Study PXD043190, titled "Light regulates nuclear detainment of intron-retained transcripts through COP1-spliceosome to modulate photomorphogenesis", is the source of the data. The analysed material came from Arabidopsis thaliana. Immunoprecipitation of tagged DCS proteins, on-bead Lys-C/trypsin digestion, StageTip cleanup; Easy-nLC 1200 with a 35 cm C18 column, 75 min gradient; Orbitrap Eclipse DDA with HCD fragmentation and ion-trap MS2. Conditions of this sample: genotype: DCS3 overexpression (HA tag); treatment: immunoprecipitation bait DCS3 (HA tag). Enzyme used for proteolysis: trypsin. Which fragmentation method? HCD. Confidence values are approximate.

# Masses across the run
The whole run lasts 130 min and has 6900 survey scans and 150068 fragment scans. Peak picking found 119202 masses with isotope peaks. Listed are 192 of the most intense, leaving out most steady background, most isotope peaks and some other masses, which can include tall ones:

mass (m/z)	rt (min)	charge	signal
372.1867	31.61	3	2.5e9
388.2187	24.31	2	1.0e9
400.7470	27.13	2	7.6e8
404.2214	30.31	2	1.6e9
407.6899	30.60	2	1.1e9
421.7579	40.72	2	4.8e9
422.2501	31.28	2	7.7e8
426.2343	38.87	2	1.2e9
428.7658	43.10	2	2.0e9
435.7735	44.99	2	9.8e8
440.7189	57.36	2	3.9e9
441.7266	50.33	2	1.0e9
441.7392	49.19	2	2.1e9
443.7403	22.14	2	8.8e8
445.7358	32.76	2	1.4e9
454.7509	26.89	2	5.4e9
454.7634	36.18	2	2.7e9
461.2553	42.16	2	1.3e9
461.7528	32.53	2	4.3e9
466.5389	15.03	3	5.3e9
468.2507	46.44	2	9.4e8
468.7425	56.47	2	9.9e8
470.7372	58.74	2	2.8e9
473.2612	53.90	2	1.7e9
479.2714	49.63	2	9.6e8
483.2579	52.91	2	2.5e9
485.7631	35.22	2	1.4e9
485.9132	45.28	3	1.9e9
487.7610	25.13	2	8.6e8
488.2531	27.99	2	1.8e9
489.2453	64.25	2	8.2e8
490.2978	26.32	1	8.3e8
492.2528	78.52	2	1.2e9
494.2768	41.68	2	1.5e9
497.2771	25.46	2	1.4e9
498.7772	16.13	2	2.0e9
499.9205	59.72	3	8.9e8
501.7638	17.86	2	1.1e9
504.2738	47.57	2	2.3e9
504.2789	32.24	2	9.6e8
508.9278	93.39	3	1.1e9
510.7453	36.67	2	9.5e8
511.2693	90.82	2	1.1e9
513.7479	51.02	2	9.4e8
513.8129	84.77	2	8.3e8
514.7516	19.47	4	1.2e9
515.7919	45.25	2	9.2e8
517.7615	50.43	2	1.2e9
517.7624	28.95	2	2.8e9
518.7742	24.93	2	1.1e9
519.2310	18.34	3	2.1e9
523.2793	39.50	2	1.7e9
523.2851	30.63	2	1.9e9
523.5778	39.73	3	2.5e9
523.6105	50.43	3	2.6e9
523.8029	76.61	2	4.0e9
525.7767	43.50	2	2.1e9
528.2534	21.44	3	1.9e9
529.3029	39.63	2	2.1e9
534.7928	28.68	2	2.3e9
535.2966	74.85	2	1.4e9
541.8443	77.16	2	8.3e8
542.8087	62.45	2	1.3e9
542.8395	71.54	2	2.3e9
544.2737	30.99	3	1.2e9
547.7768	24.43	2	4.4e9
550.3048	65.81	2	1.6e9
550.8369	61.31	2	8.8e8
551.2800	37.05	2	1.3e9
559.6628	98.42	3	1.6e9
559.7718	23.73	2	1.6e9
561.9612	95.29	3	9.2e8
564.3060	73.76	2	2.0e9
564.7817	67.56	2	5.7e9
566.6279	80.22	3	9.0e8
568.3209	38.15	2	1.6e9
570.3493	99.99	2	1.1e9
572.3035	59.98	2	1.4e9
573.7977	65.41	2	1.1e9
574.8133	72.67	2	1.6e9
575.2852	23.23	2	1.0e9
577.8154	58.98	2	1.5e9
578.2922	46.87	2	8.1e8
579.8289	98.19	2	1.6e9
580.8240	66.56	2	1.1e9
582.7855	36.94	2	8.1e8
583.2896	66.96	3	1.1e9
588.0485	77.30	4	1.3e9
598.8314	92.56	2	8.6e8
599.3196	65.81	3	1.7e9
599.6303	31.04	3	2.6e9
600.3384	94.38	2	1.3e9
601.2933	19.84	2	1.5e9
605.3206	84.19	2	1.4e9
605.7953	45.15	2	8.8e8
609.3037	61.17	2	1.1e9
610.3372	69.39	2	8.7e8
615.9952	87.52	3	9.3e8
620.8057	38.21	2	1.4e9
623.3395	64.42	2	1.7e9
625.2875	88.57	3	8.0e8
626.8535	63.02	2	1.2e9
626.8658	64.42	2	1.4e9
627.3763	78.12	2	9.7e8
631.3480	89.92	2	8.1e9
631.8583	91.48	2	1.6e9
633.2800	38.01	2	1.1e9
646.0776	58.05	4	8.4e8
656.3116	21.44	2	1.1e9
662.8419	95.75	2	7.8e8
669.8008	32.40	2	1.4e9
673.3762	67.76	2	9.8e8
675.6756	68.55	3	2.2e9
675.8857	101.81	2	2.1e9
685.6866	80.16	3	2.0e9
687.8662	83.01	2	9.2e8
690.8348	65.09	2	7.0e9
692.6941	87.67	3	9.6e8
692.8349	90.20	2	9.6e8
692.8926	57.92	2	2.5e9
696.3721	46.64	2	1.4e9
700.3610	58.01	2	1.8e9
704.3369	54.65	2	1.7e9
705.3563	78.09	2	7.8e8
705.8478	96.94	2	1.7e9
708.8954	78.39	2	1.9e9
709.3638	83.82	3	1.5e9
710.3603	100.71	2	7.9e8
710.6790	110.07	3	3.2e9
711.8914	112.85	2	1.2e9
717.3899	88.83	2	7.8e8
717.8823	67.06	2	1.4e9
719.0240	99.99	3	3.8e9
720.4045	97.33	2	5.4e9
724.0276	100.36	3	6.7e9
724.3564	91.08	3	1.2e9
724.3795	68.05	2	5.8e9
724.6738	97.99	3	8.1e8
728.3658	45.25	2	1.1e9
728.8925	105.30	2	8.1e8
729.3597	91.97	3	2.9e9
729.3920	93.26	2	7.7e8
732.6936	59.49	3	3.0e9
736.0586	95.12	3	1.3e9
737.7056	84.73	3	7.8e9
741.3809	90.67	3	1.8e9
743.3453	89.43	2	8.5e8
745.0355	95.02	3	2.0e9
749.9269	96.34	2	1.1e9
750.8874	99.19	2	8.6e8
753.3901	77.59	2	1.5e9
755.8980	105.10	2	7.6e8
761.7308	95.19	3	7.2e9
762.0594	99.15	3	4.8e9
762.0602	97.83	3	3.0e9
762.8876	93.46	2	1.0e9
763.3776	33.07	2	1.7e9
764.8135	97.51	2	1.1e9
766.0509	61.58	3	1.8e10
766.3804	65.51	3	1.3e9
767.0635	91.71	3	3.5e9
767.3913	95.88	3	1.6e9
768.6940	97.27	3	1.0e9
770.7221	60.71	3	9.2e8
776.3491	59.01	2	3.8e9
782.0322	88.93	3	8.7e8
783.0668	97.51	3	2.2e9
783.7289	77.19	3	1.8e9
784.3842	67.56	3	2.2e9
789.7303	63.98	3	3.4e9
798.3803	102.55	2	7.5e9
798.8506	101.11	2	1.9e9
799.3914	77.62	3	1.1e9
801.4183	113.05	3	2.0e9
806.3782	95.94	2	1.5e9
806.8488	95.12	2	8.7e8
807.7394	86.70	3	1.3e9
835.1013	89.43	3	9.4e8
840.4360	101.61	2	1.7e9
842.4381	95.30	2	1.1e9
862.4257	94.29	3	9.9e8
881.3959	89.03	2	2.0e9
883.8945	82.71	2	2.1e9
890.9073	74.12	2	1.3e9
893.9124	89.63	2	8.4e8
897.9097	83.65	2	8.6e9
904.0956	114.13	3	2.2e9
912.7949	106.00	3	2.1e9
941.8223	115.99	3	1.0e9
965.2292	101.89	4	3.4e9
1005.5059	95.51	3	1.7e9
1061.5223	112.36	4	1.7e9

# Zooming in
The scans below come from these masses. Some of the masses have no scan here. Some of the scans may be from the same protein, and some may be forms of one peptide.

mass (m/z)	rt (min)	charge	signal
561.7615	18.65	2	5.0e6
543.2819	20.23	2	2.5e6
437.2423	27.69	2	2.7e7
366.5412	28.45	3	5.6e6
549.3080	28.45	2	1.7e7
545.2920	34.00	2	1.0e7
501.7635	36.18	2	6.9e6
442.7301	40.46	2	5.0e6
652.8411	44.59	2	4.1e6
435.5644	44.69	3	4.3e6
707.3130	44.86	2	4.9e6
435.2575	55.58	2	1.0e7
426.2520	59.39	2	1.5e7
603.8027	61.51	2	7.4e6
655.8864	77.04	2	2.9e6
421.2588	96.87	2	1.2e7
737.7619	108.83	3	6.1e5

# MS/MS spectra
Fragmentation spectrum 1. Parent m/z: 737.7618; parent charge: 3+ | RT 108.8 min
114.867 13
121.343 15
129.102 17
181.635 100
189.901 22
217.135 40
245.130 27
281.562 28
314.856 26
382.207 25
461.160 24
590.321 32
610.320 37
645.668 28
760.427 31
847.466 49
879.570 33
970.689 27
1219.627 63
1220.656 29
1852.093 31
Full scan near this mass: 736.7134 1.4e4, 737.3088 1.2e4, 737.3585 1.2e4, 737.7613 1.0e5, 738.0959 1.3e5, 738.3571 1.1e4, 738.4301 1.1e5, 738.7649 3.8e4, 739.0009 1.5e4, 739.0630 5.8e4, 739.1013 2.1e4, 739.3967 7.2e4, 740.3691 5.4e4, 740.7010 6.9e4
Rank 1: AKVPLSILGLPFQSGIVAGESK (confidence 0.60); alternatively another sequence or form (confidence 0.40)
Source protein: Uncharacterized protein (At3g57990, A0A384LI97), if the peptide is right
Labelled peaks: 129.10 is y1-H2O, 590.32 is y6, 610.32 is y12²⁺, 760.43 is y8, 847.47 is y9, 879.57 is b9, 1219.63 is y12

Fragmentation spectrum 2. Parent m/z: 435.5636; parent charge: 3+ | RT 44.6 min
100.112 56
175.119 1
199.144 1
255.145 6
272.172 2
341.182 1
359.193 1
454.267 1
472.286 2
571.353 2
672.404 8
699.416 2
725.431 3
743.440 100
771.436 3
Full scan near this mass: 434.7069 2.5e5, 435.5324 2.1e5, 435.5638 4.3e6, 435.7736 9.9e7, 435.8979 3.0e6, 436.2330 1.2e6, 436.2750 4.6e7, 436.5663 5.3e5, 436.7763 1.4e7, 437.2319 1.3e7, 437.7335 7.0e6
Rank 1: VFRPAMEEGIR (confidence 0.60); alternatively another sequence or form (confidence 0.40)
Source protein: Glycerol kinase (GLPK, Q9M8L4), if the peptide is right
Labelled peaks: 175.12 is y1

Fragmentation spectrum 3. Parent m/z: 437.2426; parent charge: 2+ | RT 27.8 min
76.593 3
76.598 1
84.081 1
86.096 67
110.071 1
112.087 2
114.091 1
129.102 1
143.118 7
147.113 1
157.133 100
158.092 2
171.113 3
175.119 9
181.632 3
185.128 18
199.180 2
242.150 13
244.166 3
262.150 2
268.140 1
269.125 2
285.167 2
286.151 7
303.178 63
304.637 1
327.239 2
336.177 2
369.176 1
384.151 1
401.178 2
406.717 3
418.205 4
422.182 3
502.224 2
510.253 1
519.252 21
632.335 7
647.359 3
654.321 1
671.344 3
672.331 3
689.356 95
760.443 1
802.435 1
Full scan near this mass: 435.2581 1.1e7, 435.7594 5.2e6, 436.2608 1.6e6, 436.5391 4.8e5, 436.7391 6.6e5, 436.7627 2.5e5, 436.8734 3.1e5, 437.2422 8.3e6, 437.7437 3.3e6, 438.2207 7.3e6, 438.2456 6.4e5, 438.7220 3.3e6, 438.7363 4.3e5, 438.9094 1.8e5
Rank 1: AIGLTDQR (confidence 0.99)
Source protein: Glycerol kinase (GLPK, Q9M8L4)
Labelled peaks: 86.10 is Imm-L/I, 112.09 is Imm-R-NH3, 143.12 is internal-IG-CO, 157.13 is a2, 158.09 is y1-NH3, 171.11 is internal-IG, 175.12 is y1, 185.13 is b2, 242.15 is b3, 285.17 is y2-H2O, 286.15 is y2-NH3, 303.18 is y2, 336.18 is y6-H2O²⁺, 401.18 is y3-NH3, 418.21 is y3, 502.22 is y4-NH3, 519.25 is y4, 632.34 is y5, 671.34 is y6-H2O, 672.33 is y6-NH3, 689.36 is y6, 802.44 is y7

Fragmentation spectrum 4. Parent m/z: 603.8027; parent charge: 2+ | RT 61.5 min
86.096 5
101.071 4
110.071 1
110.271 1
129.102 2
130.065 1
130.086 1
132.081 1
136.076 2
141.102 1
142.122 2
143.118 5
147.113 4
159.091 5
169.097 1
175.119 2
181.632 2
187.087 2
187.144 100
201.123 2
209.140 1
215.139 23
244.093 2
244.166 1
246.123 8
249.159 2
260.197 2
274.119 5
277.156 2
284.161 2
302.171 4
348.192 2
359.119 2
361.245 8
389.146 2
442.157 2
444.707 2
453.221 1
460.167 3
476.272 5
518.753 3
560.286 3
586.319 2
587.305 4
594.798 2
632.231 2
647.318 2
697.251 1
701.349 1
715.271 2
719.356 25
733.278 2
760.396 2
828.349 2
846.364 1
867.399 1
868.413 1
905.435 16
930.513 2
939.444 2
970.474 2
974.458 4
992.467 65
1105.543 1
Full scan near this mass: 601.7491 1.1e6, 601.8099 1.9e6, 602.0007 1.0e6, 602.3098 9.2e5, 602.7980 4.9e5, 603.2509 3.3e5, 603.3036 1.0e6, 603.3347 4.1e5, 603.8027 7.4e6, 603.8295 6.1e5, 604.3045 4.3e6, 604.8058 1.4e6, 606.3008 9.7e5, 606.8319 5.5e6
Rank 1: TLSWDQDTLK (confidence 0.99)
Source protein: Glycerol kinase (GLPK, Q9M8L4)
Labelled peaks: 86.10 is Imm-L/I, 101.07 is Imm-Q, 129.10 is y1-H2O, 130.09 is y1-NH3, 147.11 is y1, 159.09 is Imm-W, 187.14 is a2, 201.12 is internal-LS, 215.14 is b2, 244.09 is internal-DQ, 246.12 is internal-SW-CO, 260.20 is y2, 274.12 is internal-SW, 284.16 is b3-H2O, 302.17 is b3, 359.12 is internal-DQD, 361.25 is y3, 389.15 is internal-SWD, 444.71 is y7-NH3²⁺, 453.22 is y7²⁺, 460.17 is internal-DQDT, 476.27 is y4, 586.32 is y5-H2O, 587.31 is y5-NH3, 594.80 is precursor-H2O²⁺, 701.35 is y6-H2O, 719.36 is y6, 828.35 is b7-H2O, 846.36 is b7, 905.44 is y7, 974.46 is y8-H2O, 992.47 is y8, 1105.54 is y9

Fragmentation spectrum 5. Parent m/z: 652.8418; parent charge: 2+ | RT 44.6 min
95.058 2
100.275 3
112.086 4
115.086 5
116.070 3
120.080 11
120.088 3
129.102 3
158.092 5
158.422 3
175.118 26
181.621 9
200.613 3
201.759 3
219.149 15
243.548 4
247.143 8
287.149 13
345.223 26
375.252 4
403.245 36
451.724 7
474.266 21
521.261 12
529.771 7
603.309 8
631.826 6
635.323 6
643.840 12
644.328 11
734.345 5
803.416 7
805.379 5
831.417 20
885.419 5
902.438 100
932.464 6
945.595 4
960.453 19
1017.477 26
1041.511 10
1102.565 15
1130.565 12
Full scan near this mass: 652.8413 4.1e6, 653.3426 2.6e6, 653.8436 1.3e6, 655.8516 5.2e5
Rank 1: VFRPAMEEGIR (confidence 0.99)
Source protein: Glycerol kinase (GLPK, Q9M8L4)
Labelled peaks: 112.09 is Imm-R-NH3, 120.08 is Imm-F, 158.09 is y1-NH3, 175.12 is y1, 219.15 is a2, 247.14 is b2, 345.22 is y3, 375.25 is a3, 403.25 is b3, 451.72 is y8²⁺, 474.27 is y4, 521.26 is y9-NH3²⁺, 529.77 is y9²⁺, 603.31 is y5, 643.84 is precursor-H2O²⁺, 644.33 is precursor-NH3²⁺, 734.35 is y6, 803.42 is a7, 805.38 is y7, 831.42 is b7, 885.42 is y8-NH3, 902.44 is y8, 932.46 is a8, 960.45 is b8, 1017.48 is b9, 1041.51 is y9-NH3, 1102.57 is a10, 1130.57 is b10

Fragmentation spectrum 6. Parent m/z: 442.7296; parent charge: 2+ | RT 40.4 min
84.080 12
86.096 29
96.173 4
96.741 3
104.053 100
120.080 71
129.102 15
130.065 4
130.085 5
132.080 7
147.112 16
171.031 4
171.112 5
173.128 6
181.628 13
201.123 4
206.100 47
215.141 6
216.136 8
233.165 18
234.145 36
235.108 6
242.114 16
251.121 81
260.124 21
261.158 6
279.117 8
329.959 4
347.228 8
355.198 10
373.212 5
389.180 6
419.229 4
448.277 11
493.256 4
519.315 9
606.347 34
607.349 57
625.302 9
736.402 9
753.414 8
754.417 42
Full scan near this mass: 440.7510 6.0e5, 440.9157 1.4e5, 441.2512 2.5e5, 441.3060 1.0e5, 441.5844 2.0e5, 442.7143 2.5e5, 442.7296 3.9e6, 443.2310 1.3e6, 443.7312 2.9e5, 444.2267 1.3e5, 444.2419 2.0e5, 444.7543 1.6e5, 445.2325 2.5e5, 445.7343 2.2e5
Rank 1: unidentified

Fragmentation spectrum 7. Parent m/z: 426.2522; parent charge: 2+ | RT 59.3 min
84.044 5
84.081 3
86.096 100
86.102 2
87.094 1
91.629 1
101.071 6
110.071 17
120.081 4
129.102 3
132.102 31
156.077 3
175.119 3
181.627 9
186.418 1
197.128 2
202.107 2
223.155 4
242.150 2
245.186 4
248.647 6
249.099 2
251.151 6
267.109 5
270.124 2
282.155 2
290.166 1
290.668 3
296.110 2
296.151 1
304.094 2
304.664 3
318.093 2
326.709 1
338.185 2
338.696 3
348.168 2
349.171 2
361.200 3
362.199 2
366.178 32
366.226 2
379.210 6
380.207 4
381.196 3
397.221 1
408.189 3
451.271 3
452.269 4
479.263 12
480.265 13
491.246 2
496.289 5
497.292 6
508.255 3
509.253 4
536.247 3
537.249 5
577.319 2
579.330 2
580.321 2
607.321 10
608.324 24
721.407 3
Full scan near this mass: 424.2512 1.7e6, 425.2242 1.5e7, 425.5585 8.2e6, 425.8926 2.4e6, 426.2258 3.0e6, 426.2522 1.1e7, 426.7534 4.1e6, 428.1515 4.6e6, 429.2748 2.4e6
Rank 1: unknown

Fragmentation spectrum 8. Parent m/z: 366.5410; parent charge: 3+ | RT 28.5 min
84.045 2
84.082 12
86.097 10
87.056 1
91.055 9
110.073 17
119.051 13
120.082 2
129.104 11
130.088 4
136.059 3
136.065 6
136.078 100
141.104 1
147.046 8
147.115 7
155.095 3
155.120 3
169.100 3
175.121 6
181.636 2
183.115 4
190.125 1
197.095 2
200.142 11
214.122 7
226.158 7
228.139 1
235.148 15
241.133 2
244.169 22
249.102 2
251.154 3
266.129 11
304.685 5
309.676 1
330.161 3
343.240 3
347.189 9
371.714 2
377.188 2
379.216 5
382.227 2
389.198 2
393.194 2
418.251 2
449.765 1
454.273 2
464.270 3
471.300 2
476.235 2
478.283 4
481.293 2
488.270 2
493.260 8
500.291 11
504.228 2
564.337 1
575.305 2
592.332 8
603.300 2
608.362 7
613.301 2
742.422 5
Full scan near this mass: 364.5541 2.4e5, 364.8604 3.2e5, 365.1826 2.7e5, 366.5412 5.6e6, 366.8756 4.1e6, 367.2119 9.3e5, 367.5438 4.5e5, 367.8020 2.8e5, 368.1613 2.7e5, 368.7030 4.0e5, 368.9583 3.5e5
Rank 1: YVNIHQVPK (confidence 0.99)
Source protein: Large ribosomal subunit protein uL5c (RPL5, O04603)
Labelled peaks: 84.05 is Imm-Q-NH3, 84.08 is Imm-K-NH3, 86.10 is Imm-L/I, 87.06 is Imm-N, 110.07 is Imm-H, 129.10 is y1-H2O, 130.09 is y1-NH3, 136.08 is Imm-Y, 147.12 is y1, 200.14 is internal-NI-CO, 214.12 is internal-VN, 226.16 is y2-H2O, 228.14 is internal-NI, 235.15 is a2, 244.17 is y2, 251.15 is internal-IH, 266.13 is internal-HQ, 304.69 is y5²⁺, 343.24 is y3, 377.19 is b3, 379.22 is internal-IHQ, 418.25 is y7²⁺, 454.27 is y4-NH3, 464.27 is internal-VNIH, 471.30 is y4, 478.28 is internal-IHQV, 493.26 is internal-NIHQ, 608.36 is y5

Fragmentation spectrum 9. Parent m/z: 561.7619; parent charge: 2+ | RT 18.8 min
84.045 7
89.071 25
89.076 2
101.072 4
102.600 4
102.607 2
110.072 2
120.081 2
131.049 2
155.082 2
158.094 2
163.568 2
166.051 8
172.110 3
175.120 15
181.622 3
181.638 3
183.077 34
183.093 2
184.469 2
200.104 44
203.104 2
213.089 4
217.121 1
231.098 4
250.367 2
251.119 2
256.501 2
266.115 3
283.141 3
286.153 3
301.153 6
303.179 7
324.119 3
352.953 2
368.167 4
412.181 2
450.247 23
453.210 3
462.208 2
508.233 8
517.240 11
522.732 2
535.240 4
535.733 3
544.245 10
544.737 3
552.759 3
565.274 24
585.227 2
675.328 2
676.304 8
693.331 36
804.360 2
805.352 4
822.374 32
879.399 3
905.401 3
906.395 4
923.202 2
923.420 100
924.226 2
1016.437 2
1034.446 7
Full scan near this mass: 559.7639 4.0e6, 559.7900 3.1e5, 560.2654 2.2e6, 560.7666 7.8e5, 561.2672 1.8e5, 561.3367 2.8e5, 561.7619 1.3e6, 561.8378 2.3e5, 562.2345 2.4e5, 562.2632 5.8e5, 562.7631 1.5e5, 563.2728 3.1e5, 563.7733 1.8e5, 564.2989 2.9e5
Rank 1: AQTEQDFQR (confidence 0.99)
Source protein: V-type proton ATPase subunit G1 (VHA-G1, O82628)
Labelled peaks: 84.05 is Imm-E-H2O, 101.07 is Imm-Q, 120.08 is Imm-F, 158.09 is y1-NH3, 172.11 is a2, 175.12 is y1, 183.08 is b2-NH3, 200.10 is b2, 203.10 is internal-TE-CO, 213.09 is internal-TE-H2O, 231.10 is internal-TE, 283.14 is y4²⁺, 286.15 is y2-NH3, 301.15 is b3, 303.18 is y2, 412.18 is b4-H2O, 450.25 is y3, 453.21 is y7-H2O²⁺, 462.21 is y7²⁺, 517.24 is y8-H2O²⁺, 552.76 is precursor-H2O²⁺, 565.27 is y4, 675.33 is y5-H2O, 676.30 is y5-NH3, 693.33 is y5, 804.36 is y6-H2O, 805.35 is y6-NH3, 822.37 is y6, 905.40 is y7-H2O, 906.40 is y7-NH3, 923.42 is y7, 1034.45 is y8-NH3

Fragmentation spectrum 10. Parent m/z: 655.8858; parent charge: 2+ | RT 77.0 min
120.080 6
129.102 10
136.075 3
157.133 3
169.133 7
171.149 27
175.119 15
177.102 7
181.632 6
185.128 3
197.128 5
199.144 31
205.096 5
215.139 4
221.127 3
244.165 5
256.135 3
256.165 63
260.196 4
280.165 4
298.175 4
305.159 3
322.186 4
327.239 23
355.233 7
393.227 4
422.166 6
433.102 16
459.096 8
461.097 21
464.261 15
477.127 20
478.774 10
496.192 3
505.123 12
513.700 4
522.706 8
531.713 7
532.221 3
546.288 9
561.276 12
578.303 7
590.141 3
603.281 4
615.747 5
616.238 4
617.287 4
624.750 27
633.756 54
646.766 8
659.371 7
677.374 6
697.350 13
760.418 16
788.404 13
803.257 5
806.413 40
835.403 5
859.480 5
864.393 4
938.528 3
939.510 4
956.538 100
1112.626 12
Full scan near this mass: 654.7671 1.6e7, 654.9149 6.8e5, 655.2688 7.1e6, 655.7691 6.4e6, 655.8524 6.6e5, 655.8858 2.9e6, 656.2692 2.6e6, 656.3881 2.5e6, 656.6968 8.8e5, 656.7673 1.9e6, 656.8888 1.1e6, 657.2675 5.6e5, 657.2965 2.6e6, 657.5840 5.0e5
Rank 1: VVGVPVTINGDLK (confidence 0.99)
Source protein: Pyrophosphate--fructose 6-phosphate 1-phosphotransferase subunit alpha 2 (PFP-ALPHA2, Q9C9K3)
Labelled peaks: 129.10 is y1-H2O, 171.15 is a2, 199.14 is b2, 256.17 is b3, 260.20 is y2, 280.17 is internal-PVT-H2O, 298.18 is internal-PVT, 327.24 is a4, 355.23 is b4, 478.77 is y9²⁺, 546.29 is y5, 659.37 is y6, 760.42 is y7, 859.48 is y8, 938.53 is y9-H2O, 939.51 is y9-NH3, 956.54 is y9, 1112.63 is y11

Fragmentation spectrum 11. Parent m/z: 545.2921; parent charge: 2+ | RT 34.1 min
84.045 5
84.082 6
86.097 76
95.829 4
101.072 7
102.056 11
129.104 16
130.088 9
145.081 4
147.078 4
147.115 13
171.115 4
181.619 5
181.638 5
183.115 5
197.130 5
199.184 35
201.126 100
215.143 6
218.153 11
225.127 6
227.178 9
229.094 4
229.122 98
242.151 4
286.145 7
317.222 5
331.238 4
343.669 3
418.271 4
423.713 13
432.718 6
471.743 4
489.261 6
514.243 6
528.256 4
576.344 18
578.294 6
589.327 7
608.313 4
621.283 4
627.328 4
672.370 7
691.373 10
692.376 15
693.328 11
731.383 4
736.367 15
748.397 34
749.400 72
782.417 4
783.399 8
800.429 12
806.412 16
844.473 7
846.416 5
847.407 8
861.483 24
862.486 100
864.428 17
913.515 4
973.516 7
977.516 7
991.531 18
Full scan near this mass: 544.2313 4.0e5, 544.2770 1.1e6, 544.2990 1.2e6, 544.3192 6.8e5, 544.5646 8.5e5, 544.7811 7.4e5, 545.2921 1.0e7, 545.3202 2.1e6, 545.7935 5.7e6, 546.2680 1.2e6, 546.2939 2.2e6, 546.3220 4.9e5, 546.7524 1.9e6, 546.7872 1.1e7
Rank 1: VELGDGTTVAK (confidence 0.99)
Source protein: Pyrophosphate--fructose 6-phosphate 1-phosphotransferase subunit alpha 2 (PFP-ALPHA2, Q9C9K3)
Labelled peaks: 84.05 is Imm-E-H2O, 84.08 is Imm-K-NH3, 86.10 is Imm-L/I, 102.06 is Imm-E, 129.10 is y1-H2O, 130.09 is y1-NH3, 147.12 is y1, 171.12 is internal-LG, 201.13 is a2, 218.15 is y2, 229.12 is b2, 286.15 is internal-LGD, 317.22 is y3, 418.27 is y4, 576.34 is y6, 691.37 is y7, 748.40 is y8, 861.48 is y9

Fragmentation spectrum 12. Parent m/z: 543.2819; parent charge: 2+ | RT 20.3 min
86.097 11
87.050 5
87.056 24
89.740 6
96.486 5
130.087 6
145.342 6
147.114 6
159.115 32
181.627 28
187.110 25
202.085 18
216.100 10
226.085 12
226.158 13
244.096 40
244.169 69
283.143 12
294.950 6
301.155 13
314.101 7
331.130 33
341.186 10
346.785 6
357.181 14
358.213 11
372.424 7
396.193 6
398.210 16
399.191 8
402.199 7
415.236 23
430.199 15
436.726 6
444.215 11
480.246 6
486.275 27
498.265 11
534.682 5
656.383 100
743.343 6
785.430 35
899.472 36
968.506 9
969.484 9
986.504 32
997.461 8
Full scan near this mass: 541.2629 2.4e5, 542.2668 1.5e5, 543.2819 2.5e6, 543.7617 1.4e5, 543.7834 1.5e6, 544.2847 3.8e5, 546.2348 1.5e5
Rank 1: VSNELGAGNPK (confidence 0.99)
Source protein: Protein DETOXIFICATION 40 (DTX40, Q9LVD9)
Labelled peaks: 86.10 is Imm-L/I, 87.06 is Imm-N, 130.09 is y1-NH3, 147.11 is y1, 159.12 is a2, 187.11 is b2, 202.09 is internal-SN, 216.10 is internal-NE-CO, 226.09 is internal-NE-H2O, 226.16 is y2-H2O, 244.10 is internal-NE, 244.17 is y2, 283.14 is b3-H2O, 301.16 is b3, 331.13 is internal-SNE, 341.19 is y3-NH3, 357.18 is internal-NEL, 358.21 is y3, 398.21 is y4-NH3, 415.24 is y4, 430.20 is b4, 444.22 is internal-SNEL, 486.28 is y5, 656.38 is y7, 785.43 is y8, 899.47 is y9, 969.48 is y10-NH3, 986.50 is y10

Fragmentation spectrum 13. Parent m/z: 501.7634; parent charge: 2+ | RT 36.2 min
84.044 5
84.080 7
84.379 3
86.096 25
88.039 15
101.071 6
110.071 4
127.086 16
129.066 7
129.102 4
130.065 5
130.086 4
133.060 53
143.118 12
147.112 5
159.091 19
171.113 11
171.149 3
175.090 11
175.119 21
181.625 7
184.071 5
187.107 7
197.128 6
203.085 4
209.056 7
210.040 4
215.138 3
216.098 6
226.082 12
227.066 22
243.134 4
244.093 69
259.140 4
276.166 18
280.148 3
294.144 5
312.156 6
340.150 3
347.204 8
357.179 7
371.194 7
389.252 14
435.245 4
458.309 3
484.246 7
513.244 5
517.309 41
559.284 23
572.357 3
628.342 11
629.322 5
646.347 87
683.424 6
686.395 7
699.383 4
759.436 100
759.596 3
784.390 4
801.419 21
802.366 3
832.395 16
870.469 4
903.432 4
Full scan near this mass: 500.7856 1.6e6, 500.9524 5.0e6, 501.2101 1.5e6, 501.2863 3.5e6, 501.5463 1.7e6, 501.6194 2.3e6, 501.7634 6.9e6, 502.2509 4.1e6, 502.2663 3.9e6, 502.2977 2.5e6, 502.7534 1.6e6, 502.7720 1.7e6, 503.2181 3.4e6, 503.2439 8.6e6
Rank 1: AGDLERVDK (confidence 0.80); alternatively AGDLEVRDK (confidence 0.05); alternatively another sequence or form (confidence 0.15)
These differ by one swap of neighbours.
Source protein: Pentatricopeptide repeat-containing protein At1g22960, mitochondrial (At1g22960, P0C7Q9), if the peptide is right
Labelled peaks under the best match: 84.04 is Imm-E-H2O, 84.08 is Imm-K-NH3, 86.10 is Imm-L/I, 88.04 is Imm-D, 101.07 is a2, 129.07 is b2, 129.10 is y1-H2O, 130.09 is y1-NH3, 147.11 is y1, 215.14 is internal-LE-CO, 216.10 is a3, 226.08 is b3-H2O, 243.13 is internal-LE, 244.09 is b3, 357.18 is b4, 371.19 is b7²⁺, 517.31 is y4, 628.34 is y5-H2O, 629.32 is y5-NH3, 646.35 is y5, 759.44 is y6

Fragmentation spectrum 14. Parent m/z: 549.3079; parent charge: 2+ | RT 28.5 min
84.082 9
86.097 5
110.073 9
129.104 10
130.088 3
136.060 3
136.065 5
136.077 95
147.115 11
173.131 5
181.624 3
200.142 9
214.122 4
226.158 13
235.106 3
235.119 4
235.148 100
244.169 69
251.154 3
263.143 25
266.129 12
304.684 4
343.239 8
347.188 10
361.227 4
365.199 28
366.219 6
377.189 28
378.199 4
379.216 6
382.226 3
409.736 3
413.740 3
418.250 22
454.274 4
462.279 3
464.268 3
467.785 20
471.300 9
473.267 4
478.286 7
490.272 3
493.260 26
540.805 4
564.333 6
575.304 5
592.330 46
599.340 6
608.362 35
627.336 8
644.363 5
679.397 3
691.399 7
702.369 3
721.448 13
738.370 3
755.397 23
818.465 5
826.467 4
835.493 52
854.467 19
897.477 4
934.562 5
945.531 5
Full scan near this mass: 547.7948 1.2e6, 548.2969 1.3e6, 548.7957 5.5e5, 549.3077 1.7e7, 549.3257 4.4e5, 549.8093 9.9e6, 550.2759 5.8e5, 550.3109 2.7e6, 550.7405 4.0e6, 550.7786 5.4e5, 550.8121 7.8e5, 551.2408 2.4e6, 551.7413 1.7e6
The same neutral mass as scan 8, at another charge and at about the same time. Recurring here: that scan's b3, y1, y2, y3, y4, y5, y5²⁺ and y7²⁺.
Rank 1: YVNIHQVPK (confidence 0.99)
Source protein: Large ribosomal subunit protein uL5c (RPL5, O04603)
Labelled peaks: 84.08 is Imm-K-NH3, 86.10 is Imm-L/I, 110.07 is Imm-H, 129.10 is y1-H2O, 130.09 is y1-NH3, 136.08 is Imm-Y, 147.12 is y1, 214.12 is internal-VN, 226.16 is y2-H2O, 235.15 is a2, 244.17 is y2, 251.15 is internal-IH, 263.14 is b2, 266.13 is internal-HQ, 304.68 is y5²⁺, 343.24 is y3, 361.23 is y6²⁺, 365.20 is internal-NIH, 377.19 is b3, 378.20 is b6²⁺, 379.22 is internal-IHQ, 409.74 is y7-NH3²⁺, 418.25 is y7²⁺, 454.27 is y4-NH3, 462.28 is a4, 464.27 is internal-VNIH, 467.79 is y8²⁺, 471.30 is y4, 478.29 is internal-IHQV, 490.27 is b4, 493.26 is internal-NIHQ, 540.81 is precursor-NH3²⁺, 599.34 is a5, 608.36 is y5, 627.34 is b5, 721.45 is y6, 738.37 is b6-NH3, 755.40 is b6, 818.47 is y7-NH3, 826.47 is a7, 835.49 is y7, 854.47 is b7, 934.56 is y8

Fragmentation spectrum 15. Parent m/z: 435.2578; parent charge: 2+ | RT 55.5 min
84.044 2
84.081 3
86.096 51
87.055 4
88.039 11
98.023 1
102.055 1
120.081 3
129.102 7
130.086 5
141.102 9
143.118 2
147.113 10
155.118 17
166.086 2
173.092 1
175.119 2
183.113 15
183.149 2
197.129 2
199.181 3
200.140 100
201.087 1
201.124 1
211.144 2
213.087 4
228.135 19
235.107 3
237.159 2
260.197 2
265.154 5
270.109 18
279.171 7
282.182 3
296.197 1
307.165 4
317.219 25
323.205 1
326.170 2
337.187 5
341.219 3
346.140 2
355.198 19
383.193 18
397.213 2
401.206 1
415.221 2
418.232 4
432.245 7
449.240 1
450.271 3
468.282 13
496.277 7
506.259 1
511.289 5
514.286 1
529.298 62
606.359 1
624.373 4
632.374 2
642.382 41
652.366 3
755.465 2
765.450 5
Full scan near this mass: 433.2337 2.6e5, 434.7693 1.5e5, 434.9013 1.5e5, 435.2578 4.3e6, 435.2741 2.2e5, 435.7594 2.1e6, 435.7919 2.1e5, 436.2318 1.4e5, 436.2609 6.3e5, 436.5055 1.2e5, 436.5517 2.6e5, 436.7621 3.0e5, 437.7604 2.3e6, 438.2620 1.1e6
Rank 1: NILPDGIK (confidence 0.99)
Source protein: Organic solute transporter ostalpha protein (DUF300) (C24_LOCUS18763, A0A5S9XUW8)
Labelled peaks: 84.08 is Imm-K-NH3, 86.10 is Imm-L/I, 87.06 is a1, 88.04 is Imm-D, 129.10 is y1-H2O, 130.09 is y1-NH3, 147.11 is y1, 183.15 is internal-LP-CO, 200.14 is a2, 211.14 is internal-LP, 213.09 is internal-PD, 228.14 is b2, 260.20 is y2, 265.15 is y5²⁺, 270.11 is internal-PDG, 317.22 is y3, 323.21 is b3-H2O, 326.17 is internal-LPD, 341.22 is b3, 383.19 is internal-LPDG, 415.22 is y4-NH3, 432.25 is y4, 511.29 is y5-H2O, 529.30 is y5, 624.37 is y6-H2O, 642.38 is y6, 755.47 is y7

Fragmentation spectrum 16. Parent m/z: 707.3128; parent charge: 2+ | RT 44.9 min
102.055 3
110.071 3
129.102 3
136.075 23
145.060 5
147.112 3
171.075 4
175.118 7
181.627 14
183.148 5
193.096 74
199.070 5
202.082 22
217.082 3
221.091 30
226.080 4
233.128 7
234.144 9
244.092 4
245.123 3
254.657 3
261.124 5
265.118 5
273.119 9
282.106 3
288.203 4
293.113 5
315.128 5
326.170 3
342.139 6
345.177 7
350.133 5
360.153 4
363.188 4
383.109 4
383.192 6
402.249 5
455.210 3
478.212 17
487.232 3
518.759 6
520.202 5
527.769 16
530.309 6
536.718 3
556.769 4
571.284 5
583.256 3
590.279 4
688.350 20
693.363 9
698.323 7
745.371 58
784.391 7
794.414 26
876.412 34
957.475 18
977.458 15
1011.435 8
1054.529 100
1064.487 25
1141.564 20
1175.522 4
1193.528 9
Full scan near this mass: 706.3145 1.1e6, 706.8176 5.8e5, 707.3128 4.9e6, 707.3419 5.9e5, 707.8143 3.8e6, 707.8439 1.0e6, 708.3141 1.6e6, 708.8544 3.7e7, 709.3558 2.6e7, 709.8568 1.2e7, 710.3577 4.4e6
Rank 1: GYESTMGPIDESK (confidence 0.99)
Source protein: Subtilisin-like protease SBT1.7 (SBT1.7, O65351)
Labelled peaks: 102.06 is Imm-E, 129.10 is y1-H2O, 136.08 is Imm-Y, 147.11 is y1, 193.10 is a2, 199.07 is internal-ES-H2O, 217.08 is internal-ES, 221.09 is b2, 234.14 is y2, 265.12 is internal-YE-CO, 293.11 is internal-YE, 326.17 is internal-PID, 345.18 is y3-H2O, 350.13 is b3, 363.19 is y3, 383.19 is internal-GPID, 455.21 is internal-PIDE, 478.21 is y4, 520.20 is b5-H2O, 688.35 is y6, 745.37 is y7, 876.41 is y8, 977.46 is y9, 1064.49 is y10, 1175.52 is y11-H2O, 1193.53 is y11

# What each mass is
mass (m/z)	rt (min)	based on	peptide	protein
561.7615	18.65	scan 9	AQTEQDFQR	VHA-G1
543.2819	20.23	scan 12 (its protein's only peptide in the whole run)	VSNELGAGNPK	DTX40 (rests on one peptide)
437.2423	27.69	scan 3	AIGLTDQR	GLPK
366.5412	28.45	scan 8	YVNIHQVPK	RPL5
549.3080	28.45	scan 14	YVNIHQVPK	RPL5
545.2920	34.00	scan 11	VELGDGTTVAK	PFP-ALPHA2
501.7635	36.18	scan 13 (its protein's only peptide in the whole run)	AGDLERVDK (uncertain)	At1g22960, if the peptide is right (rests on one peptide)
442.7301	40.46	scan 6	unlabelled	-
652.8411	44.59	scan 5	VFRPAMEEGIR	GLPK
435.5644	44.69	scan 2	VFRPAMEEGIR (uncertain)	GLPK, if the peptide is right
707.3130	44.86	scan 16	GYESTMGPIDESK	SBT1.7
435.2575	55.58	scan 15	NILPDGIK	Organic solute transporter ostalpha protein (DUF300) (A0A5S9XUW8)
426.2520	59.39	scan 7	unlabelled	-
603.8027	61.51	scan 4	TLSWDQDTLK	GLPK
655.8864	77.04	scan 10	VVGVPVTINGDLK	PFP-ALPHA2
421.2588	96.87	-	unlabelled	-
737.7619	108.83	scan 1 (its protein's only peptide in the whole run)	AKVPLSILGLPFQSGIVAGESK (uncertain)	Uncharacterized protein (A0A384LI97), if the peptide is right (rests on one peptide)

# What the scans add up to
- Scans 3, 4 and 5: 3 peptides of Glycerol kinase (GLPK, Q9M8L4). These scans cover residues 82-89, 207-216 and 490-500 of its 522 residues. Scan 2 may belong here too.
- Scans 10 and 11: 2 peptides of Pyrophosphate--fructose 6-phosphate 1-phosphotransferase subunit alpha 2 (PFP-ALPHA2, Q9C9K3). These scans cover residues 36-46 and 212-224 of its 617 residues.